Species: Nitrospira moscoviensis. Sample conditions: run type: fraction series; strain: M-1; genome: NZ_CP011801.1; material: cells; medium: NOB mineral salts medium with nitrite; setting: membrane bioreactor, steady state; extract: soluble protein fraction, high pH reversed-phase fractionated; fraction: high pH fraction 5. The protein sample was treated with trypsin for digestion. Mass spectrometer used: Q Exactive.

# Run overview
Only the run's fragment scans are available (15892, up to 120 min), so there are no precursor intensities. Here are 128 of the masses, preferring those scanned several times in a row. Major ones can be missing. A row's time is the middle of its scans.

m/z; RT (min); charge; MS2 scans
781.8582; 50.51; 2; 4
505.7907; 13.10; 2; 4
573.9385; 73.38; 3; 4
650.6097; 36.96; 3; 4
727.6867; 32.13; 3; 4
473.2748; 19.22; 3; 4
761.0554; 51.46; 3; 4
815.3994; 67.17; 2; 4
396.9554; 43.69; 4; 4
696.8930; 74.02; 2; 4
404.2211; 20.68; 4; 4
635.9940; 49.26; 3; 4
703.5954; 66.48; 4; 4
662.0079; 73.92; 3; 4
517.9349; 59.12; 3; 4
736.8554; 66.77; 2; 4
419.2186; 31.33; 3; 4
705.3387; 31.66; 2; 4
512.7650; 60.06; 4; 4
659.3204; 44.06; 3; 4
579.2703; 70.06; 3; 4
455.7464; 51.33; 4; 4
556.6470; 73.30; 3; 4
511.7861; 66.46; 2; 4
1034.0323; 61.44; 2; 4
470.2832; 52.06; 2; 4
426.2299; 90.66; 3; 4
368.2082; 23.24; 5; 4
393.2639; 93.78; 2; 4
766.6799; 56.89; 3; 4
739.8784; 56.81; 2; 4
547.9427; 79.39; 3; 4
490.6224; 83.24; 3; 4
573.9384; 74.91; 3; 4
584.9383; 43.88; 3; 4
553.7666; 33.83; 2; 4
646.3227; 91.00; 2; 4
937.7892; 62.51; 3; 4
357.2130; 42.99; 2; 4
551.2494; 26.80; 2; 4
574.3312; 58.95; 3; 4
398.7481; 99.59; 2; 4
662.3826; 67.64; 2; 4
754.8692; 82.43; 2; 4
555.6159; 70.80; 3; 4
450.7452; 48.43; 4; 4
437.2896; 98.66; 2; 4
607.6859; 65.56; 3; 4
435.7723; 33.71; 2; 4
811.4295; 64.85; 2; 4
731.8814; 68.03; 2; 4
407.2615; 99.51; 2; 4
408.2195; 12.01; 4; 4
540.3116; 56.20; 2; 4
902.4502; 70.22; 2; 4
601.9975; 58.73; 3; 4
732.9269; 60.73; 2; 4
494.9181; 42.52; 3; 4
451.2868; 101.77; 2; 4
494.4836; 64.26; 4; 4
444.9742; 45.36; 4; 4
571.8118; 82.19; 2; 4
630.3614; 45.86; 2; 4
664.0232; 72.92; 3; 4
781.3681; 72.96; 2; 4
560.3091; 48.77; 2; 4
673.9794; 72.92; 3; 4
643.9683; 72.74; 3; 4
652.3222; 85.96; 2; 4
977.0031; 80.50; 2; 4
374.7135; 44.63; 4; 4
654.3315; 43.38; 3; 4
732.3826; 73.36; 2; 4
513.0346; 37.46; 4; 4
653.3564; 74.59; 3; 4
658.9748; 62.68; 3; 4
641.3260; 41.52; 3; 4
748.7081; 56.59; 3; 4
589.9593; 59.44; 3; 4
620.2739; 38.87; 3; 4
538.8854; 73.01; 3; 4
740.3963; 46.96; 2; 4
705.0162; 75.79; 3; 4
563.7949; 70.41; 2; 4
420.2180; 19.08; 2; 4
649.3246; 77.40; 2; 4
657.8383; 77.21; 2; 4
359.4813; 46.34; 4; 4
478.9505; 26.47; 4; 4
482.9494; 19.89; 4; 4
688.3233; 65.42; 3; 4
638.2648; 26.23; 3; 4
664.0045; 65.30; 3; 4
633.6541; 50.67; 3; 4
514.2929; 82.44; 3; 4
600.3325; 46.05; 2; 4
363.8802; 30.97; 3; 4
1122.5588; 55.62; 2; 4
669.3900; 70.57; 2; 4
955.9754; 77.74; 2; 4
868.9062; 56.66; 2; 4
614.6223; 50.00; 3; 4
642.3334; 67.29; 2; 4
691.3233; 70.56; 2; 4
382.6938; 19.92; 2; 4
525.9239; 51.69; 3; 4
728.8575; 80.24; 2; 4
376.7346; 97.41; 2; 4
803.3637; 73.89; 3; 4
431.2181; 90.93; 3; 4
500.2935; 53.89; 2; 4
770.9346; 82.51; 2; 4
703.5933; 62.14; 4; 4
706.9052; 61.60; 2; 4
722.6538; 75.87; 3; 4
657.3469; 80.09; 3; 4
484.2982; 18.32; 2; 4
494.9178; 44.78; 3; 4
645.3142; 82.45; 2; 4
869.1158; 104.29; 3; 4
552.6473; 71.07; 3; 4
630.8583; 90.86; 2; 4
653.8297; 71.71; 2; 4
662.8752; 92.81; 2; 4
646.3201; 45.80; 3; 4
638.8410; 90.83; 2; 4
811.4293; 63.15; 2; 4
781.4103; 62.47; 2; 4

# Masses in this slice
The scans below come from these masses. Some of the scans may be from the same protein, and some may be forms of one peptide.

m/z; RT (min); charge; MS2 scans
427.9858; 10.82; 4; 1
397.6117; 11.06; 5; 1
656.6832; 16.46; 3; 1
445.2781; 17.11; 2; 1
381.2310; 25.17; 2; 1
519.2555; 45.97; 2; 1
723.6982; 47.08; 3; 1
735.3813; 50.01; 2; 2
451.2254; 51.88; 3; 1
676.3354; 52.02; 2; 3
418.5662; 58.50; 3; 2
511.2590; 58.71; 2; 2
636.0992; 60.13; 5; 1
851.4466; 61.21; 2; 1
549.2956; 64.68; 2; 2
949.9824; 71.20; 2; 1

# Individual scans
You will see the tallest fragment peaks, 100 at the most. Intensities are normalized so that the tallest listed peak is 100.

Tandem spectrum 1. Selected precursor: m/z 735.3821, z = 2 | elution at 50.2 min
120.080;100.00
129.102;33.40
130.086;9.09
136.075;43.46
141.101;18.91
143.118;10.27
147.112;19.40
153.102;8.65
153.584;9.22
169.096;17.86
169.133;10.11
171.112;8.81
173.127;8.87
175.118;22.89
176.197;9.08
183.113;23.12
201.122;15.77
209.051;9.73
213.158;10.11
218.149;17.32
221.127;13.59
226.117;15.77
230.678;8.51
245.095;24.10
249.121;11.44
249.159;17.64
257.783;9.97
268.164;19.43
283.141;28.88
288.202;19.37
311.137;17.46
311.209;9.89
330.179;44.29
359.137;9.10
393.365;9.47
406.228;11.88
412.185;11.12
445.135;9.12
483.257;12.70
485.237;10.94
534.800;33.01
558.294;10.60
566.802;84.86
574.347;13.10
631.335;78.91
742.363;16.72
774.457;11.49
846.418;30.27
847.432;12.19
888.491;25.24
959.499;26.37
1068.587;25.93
Peptide candidates: {"VTFYLSQPQTSAK": "99%"}
Peaks accounted for: imm(F) 120.080 | y6 631.335 | b3-H2O 330.179 | imm(Y) 136.075 | y1-H2O 129.102 | y8 846.418 | int FY-CO 283.141 | y9 959.499 | b2-H2O 183.113 | y1 147.112 | int FY 311.137 | y2 218.149 | y7-NH3 742.363 | b2 201.122 | int QP 226.117 | int TF-CO 221.127 | y4 406.228 | int TF 249.121 | int TFY 412.185 | y1-NH3 130.086 | a2 173.127

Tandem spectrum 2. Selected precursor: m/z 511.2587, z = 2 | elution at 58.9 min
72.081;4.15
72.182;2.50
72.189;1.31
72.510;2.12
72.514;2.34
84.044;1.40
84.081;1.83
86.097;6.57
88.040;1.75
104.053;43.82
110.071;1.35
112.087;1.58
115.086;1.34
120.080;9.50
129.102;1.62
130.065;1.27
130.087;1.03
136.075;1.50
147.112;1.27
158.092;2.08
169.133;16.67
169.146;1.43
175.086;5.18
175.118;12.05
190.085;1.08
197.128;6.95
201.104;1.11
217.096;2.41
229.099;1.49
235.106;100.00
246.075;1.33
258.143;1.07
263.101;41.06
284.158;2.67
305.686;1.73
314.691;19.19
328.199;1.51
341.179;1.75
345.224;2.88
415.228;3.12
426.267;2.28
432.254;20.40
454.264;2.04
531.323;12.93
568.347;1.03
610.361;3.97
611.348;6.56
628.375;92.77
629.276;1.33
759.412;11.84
Peptide candidates: {"DFMPVSGLR": "99%"}
Peaks accounted for: a2 235.106 | y6 628.375 | imm(M) 104.053 | b2 263.101 | y4 432.254 | y6++ 314.691 | int PV-CO 169.133 | y5 531.323 | y1 175.118 | y7 759.412 | imm(F) 120.080 | int PV 197.128 | imm(L/I) 86.097 | y6-NH3 611.348 | imm(V) 72.081 | y6-H2O 610.361 | y4-NH3 415.228 | y3 345.224 | int PVS 284.158 | y1-NH3 158.092 | int PVSGL 454.264 | a1 88.040 | int PVSG 341.179 | y6-H2O++ 305.686 | imm(R-NH3) 112.087 | y3-NH3 328.199 | int MP 229.099 | int MP-CO 201.104 | int SGL 258.143

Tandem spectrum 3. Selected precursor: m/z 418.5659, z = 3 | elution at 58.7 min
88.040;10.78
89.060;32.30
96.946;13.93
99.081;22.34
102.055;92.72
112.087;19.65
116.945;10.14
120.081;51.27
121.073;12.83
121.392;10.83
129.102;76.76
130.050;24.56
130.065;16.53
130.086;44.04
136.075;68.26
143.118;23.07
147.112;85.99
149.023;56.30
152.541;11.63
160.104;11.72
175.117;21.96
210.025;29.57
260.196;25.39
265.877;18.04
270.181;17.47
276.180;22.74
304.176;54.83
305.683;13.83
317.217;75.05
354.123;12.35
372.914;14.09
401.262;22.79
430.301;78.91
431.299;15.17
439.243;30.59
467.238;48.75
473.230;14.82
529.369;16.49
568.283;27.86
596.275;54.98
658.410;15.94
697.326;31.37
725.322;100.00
Peptide candidates: {"RFYEEVLGLK": "99%"}
Peaks accounted for: b5 725.322 | imm(E) 102.055 | y1 147.112 | y4 430.301 | y1-H2O 129.102 | y3 317.217 | imm(Y) 136.075 | b4 596.275 | b2 304.176 | imm(F) 120.081 | b3 467.238 | y1-NH3 130.086 | a5 697.326 | a3 439.243 | a4 568.283 | y2 260.196 | a2 276.180 | imm(R-NH3) 112.087 | int VLG 270.181 | y5 529.369 | y6 658.410

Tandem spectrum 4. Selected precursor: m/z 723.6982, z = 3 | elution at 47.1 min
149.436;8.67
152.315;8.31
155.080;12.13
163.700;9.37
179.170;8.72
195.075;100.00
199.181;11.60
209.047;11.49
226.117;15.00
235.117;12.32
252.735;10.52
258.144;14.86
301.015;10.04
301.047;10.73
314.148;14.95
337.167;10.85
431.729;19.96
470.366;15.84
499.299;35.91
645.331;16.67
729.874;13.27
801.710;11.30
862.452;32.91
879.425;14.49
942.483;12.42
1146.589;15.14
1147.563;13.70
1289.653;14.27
Peptide candidates: {"SPGPFPQPAPSATAPHEPGVAR as its M+1 isotope": "60%", "something else": "40%"}
Peaks accounted for: y5 499.299 | y8 862.452 | y8++ 431.729 | y13++ 645.331 | b9 879.425 | y13 1289.653

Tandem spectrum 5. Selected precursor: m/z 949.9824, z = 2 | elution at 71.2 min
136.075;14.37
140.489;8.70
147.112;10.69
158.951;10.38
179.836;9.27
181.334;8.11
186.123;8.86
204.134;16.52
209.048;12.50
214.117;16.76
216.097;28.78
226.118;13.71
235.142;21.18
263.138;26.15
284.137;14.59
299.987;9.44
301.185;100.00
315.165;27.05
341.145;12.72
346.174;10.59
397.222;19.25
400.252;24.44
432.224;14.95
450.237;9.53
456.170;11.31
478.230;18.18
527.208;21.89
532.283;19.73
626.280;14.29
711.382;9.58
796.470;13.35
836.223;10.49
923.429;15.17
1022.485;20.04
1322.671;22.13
Peptide candidates: {"VYTNVPQDDAPWIVPGK": "99%"}
Peaks accounted for: y3 301.185 | int TN 216.097 | int TNV 315.165 | b2 263.138 | y4 400.252 | y12 1322.671 | int PQDDA 527.208 | a2 235.142 | int PWI 397.222 | b4 478.230 | int NV 214.117 | y2 204.134 | int PW 284.137 | imm(Y) 136.075 | int PQ 226.118 | y7 796.470 | int PQD 341.145 | int PQDD 456.170 | y1 147.112 | b3-H2O 346.174 | y13++ 711.382 | a4 450.237 | y2-H2O 186.123

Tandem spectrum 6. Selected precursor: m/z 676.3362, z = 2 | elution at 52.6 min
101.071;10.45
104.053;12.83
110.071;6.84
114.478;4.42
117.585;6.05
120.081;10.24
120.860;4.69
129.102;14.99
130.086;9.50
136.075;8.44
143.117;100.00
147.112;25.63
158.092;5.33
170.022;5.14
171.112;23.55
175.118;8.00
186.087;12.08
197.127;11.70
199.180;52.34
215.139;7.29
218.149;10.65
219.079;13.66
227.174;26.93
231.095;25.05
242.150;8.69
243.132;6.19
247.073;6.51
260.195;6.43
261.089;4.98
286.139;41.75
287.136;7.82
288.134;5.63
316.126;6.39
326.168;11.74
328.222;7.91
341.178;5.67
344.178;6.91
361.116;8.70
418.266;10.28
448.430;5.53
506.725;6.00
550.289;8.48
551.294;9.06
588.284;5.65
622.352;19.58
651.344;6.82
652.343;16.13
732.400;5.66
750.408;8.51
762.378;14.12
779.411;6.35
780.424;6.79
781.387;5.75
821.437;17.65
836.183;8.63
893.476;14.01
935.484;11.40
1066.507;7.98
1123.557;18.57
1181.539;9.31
Peptide candidates: {"AVDMNAQGFGTLK": "99%"}
Peaks accounted for: a2 143.117 | b3 286.139 | y1 147.112 | b2 171.112 | y6 622.352 | y8 821.437 | y1-H2O 129.102 | int DM-CO 219.079 | imm(M) 104.053 | int NA 186.087 | int TL-H2O 197.127 | y9 935.484 | imm(Q) 101.071 | y4 418.266 | imm(F) 120.081 | y1-NH3 130.086 | y11 1181.539 | int DMN 361.116 | y7 750.408 | int TL 215.139 | int DM 247.073 | y2 260.195 | y7-H2O 732.400 | int NA-CO 158.092

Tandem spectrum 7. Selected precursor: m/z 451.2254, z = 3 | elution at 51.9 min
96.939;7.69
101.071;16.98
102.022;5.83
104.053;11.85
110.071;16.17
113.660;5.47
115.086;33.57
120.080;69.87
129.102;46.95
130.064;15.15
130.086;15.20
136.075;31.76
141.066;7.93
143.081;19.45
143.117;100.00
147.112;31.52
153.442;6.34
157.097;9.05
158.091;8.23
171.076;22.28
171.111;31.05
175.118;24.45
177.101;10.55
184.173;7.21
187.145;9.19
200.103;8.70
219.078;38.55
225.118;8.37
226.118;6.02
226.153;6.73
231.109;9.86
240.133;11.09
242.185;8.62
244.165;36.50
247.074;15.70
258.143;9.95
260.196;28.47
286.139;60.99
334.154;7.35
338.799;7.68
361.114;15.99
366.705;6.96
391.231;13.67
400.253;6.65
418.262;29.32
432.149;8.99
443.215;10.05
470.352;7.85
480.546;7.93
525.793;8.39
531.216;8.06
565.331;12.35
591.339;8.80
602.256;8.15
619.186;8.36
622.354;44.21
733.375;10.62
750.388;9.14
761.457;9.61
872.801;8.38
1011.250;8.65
The same neutral mass as scan 6, at another charge. The peaks in common include that scan's b2, b3, y1, y2, y4 and y6.
Peptide candidates: {"AVDMNAQGFGTLK": "99%"}
Peaks accounted for: a2 143.117 | imm(F) 120.080 | b3 286.139 | y1-H2O 129.102 | y6 622.354 | int DM-CO 219.078 | y1 147.112 | b2 171.111 | y4 418.262 | y2 260.196 | imm(Q) 101.071 | int DMN 361.114 | int DM 247.074 | y1-NH3 130.086 | y5 565.331 | imm(M) 104.053 | y7-NH3 733.375 | a3 258.143 | int DMNA 432.149 | int AQ 200.103 | y2-H2O 242.185 | b6 602.256 | b5 531.216 | y7-H2O++ 366.705 | y4-H2O 400.253

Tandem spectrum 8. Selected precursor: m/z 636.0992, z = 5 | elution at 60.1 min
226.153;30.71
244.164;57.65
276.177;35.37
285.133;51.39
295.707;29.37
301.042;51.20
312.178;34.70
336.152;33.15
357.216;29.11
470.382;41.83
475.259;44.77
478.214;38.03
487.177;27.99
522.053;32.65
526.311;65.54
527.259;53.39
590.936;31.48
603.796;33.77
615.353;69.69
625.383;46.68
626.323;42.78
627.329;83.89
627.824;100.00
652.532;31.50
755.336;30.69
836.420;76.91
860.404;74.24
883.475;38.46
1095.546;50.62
Peptide candidates: {"FHLEPMETPVC(cam)HM(ox)AVVADPDGNSVTIHR as its M+1 isotope": "45%", "FHLEPM(ox)ETPVC(cam)HMAVVADPDGNSVTIHR as its M+1 isotope": "40%"}
The fragments leave the site open.
Peaks accounted for (best match): y4 526.311 | b4 527.259 | b2 285.133 | y10 1095.546 | y5 625.383 | y8 883.475 | y2 312.178

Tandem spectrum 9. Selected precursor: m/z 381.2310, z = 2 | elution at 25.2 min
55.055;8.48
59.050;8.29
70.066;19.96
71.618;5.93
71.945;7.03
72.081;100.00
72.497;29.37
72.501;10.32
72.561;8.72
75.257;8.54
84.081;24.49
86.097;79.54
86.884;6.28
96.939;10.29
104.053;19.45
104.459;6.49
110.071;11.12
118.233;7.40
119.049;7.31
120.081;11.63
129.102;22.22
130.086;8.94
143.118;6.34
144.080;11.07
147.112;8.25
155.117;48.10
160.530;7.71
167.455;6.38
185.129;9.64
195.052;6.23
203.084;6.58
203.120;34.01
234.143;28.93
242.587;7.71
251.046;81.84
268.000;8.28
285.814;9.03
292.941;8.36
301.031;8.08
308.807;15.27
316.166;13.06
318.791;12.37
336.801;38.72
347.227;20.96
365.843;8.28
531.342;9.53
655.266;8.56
Peptide candidates: {"VMAIISK": "95%"}
Peaks accounted for: imm(V) 72.081 | imm(L/I) 86.097 | a2 203.120 | y2 234.143 | imm(K-NH3) 84.081 | y1-H2O 129.102 | y3 347.227 | imm(M) 104.053 | int MAI 316.166 | y5 531.342 | y1-NH3 130.086 | y1 147.112

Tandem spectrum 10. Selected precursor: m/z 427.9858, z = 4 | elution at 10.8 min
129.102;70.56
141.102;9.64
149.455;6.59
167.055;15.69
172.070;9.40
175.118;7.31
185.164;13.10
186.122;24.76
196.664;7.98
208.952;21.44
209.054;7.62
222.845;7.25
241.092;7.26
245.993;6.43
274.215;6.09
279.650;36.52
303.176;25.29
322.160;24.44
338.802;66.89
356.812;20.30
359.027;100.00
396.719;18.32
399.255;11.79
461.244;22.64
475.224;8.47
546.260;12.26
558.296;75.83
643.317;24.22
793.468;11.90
Peptide candidates: {"NGSVVRPSPAGKPGGATR as its M+1 isotope": "60%", "something else": "40%"}
Peaks accounted for: y6 558.296 | y6++ 279.650 | y5 461.244 | b2 172.070 | y1 175.118 | b3-H2O 241.092

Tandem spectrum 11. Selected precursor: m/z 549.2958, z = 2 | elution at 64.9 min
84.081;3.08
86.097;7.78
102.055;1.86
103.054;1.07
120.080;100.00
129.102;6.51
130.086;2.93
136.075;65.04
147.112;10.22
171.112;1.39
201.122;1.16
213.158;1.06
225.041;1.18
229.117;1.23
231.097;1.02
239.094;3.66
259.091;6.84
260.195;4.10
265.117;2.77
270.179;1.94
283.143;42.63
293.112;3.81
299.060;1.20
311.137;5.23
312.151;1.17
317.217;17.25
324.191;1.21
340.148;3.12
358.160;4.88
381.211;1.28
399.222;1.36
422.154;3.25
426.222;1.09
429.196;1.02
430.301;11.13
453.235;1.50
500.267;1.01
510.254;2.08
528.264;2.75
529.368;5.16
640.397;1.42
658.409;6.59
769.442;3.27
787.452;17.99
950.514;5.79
Relative to scan 3, this peptide measures about 156.10 Da lighter. Recurring here: scan 3's y1, y2, y3, y4, y5 and y6. Moved by the same mass: scan 3's b3 to 311.137 (b2 here).
Peptide candidates: {"FYEEVLGLK": "99%"}
Peaks accounted for: imm(F) 120.080 | imm(Y) 136.075 | a2 283.143 | y7 787.452 | y3 317.217 | y4 430.301 | y1 147.112 | imm(L/I) 86.097 | int EE 259.091 | y6 658.409 | y1-H2O 129.102 | y8 950.514 | b2 311.137 | y5 529.368 | int EEV 358.160 | y2 260.195 | int YE 293.112 | y7-H2O 769.442 | int YEE 422.154 | int EEV-H2O 340.148 | imm(K-NH3) 84.081 | y1-NH3 130.086 | int YE-CO 265.117 | int VLG 270.179 | imm(E) 102.055 | y6-H2O 640.397 | int LG 171.112 | int EVLG 399.222 | int EV 229.117 | int EV-CO 201.122 | int VL 213.158 | int EE-CO 231.097

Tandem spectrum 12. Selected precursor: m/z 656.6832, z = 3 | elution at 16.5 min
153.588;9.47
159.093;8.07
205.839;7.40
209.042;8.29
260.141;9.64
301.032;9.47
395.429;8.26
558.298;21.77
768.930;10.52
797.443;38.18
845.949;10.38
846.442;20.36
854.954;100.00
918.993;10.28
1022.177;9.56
Peptide candidates: {"MKN(deam)GSVVRPSPAGKPGGATR": "90%"}
Peaks accounted for: y18++ 854.954 | y17++ 797.443 | y6 558.298 | y18-NH3++ 846.442 | y16++ 768.930 | y18-H2O++ 845.949 | y19++ 918.993 | b2 260.141

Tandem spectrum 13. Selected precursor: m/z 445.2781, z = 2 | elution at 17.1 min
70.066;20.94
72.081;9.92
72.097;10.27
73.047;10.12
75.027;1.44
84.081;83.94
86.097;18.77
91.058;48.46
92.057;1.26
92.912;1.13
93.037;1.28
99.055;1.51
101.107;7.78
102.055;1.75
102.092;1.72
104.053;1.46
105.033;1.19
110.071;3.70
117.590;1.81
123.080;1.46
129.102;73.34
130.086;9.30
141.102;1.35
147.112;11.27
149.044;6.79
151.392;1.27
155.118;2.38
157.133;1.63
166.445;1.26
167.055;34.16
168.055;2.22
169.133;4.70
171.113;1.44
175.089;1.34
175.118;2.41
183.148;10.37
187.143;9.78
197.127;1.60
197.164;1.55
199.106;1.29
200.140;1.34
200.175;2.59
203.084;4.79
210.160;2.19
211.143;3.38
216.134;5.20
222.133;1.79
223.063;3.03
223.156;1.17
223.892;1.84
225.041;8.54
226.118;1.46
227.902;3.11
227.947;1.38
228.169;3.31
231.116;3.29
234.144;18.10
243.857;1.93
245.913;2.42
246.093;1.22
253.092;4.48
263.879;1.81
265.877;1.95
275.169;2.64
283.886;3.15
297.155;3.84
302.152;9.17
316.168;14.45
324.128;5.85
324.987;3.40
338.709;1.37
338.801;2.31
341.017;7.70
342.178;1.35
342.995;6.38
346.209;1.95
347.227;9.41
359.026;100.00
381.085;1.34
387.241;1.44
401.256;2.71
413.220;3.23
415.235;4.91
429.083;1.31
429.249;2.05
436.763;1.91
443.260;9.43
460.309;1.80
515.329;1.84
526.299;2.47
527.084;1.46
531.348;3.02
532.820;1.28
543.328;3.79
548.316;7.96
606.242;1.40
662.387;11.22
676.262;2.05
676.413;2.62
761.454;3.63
Compared with scan 9, the neutral mass is about 128.09 Da heavier. Shared peaks include scan 9's y1, y2, y3 and y5.
Peptide candidates: {"KVMAIISK": "99%"}
Peaks accounted for: imm(K-NH3) 84.081 | y1-H2O 129.102 | imm(L/I) 86.097 | y2 234.144 | y1 147.112 | y6 662.387 | imm(V) 72.081 | y3 347.227 | y1-NH3 130.086 | a1 101.107 | y2-H2O 216.134 | b5 543.328 | y7 761.454 | b2-NH3 211.143 | b2 228.169 | b4-NH3 413.220 | y5 531.348 | a2 200.175 | b5-NH3 526.299 | b2-H2O 210.160 | precursor-NH3++ 436.763 | y4 460.309 | imm(M) 104.053

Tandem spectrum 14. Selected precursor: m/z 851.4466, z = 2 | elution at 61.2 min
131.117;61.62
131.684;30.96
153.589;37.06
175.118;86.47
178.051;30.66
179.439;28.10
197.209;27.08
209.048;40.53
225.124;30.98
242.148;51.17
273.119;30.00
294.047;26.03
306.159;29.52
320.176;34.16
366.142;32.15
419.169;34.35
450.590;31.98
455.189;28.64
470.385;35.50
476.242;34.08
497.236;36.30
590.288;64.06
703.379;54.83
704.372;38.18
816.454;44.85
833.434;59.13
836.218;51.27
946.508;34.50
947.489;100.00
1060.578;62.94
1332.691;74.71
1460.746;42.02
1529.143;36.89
Peptide candidates: {"LQQGSQLMILNATER": "99%"}
Peaks accounted for: y8 947.489 | y1 175.118 | y12 1332.691 | y5 590.288 | y9 1060.578 | y6 703.379 | b2 242.148 | y7 816.454 | y13 1460.746 | b5-NH3 497.236 | y4 476.242 | b2-NH3 225.124 | int QGS 273.119

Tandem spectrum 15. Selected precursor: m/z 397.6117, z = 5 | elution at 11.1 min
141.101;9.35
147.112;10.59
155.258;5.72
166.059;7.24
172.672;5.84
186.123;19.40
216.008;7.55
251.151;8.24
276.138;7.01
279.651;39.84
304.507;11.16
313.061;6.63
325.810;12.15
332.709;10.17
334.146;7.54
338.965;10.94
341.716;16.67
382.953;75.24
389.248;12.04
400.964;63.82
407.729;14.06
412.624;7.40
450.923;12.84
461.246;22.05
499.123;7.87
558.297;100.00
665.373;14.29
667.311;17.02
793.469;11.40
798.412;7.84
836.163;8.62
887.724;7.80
Peptide candidates: {"M(ox)KN(deam)GSVVRPSPAGKPGGATR": "70%", "something else": "30%"}
Peaks accounted for: y6 558.297 | y6++ 279.651 | y5 461.246 | y9++ 407.729 | y14+++ 450.923 | y10+++ 304.507 | b2 276.138

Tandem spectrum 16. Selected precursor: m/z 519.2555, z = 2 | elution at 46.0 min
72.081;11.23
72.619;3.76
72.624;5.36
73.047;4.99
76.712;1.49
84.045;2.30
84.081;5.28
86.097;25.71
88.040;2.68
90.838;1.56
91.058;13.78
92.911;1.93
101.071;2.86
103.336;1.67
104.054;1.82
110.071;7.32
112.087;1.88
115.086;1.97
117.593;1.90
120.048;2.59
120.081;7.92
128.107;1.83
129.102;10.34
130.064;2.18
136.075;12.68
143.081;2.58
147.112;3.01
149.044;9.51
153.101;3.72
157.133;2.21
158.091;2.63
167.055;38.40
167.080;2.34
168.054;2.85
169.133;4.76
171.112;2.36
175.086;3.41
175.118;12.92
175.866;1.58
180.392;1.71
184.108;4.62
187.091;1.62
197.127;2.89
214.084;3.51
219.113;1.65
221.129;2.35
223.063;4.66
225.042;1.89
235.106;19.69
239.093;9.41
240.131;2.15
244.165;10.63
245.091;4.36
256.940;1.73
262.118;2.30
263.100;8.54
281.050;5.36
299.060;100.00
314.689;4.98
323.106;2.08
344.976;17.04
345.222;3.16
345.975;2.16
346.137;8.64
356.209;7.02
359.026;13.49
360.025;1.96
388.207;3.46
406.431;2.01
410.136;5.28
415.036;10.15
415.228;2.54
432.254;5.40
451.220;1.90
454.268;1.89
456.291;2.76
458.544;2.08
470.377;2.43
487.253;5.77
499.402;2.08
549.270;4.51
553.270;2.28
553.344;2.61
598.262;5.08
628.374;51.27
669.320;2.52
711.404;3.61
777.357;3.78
Relative to scan 2, the neutral mass is about 15.99 Da heavier. Recurring here: that scan's b2, y1, y3, y4, y6 and y6++.
Peptide candidates: {"DFM(ox)PVSGLR": "99%"}
Peaks accounted for: y6 628.374 | imm(L/I) 86.097 | a2 235.106 | y1 175.118 | imm(V) 72.081 | b3-CH4SO 346.137 | b2 263.100 | imm(F) 120.081 | y7-CH4SO++ 356.209 | precursor-CH4SO++ 487.253 | y4 432.254 | b3 410.136 | y6++ 314.689 | b2-H2O 245.091 | y7++ 388.207 | y3 345.222 | a1 88.040 | y1-NH3 158.091 | y4-NH3 415.228 | imm(R-NH3) 112.087 | imm(M) 104.054

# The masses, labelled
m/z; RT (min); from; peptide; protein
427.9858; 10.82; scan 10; NGSVVRPSPAGKPGGATR as its M+1 isotope (uncertain); fumC, if the peptide is right
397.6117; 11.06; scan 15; M(ox)KN(deam)GSVVRPSPAGKPGGATR (uncertain); fumC, if the peptide is right
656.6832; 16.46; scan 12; MKN(deam)GSVVRPSPAGKPGGATR; fumC
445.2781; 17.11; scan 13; KVMAIISK; fumC
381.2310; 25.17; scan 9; VMAIISK; fumC
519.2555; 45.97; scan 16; DFM(ox)PVSGLR; Lipoprotein (A0A0K2GBP1)
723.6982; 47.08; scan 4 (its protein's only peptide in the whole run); SPGPFPQPAPSATAPHEPGVAR as its M+1 isotope (uncertain); Putative Membrane-fusion protein of multidrug efflux transporter (A0A0K2GAD8), if the peptide is right (rests on one peptide)
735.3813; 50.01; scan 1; VTFYLSQPQTSAK; Lipoprotein (A0A0K2GAC5)
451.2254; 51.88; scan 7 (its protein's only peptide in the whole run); AVDMNAQGFGTLK; Putative nitrite oxidoreductase, membrane subunit (A0A0K2G877) (rests on one peptide)
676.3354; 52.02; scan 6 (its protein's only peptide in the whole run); AVDMNAQGFGTLK; Putative nitrite oxidoreductase, membrane subunit (A0A0K2G877) (rests on one peptide)
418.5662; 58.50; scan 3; RFYEEVLGLK; Putative Lactoylglutathione lyase (A0A0K2G7P0)
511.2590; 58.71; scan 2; DFMPVSGLR; Lipoprotein (A0A0K2GBP1)
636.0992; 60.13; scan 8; FHLEPMETPVC(cam)HM(ox)AVVADPDGNSVTIHR as its M+1 isotope (site uncertain); Putative Lactoylglutathione lyase (A0A0K2G7P0)
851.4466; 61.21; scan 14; LQQGSQLMILNATER; Lipoprotein (A0A0K2GC59)
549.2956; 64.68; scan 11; FYEEVLGLK; Putative Lactoylglutathione lyase (A0A0K2G7P0)
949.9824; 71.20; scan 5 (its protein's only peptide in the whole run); VYTNVPQDDAPWIVPGK; Putative Membrane-fusion protein of multidrug efflux transporter (A0A0K2GAD8) (rests on one peptide)

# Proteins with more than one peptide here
- Scans 3, 8 and 11: 3 peptides of Putative Lactoylglutathione lyase (NITMOv2_0453, A0A0K2G7P0). These scans cover residues 21-30 and 91-118 of its 122 residues.
- Scans 9, 12 and 13: 3 peptides of Fumarate hydratase class II (fumC, A0A0K2GC26). These scans cover residues 1-20 and 259-266 of its 485 residues. Scans 10 and 15 may belong here too.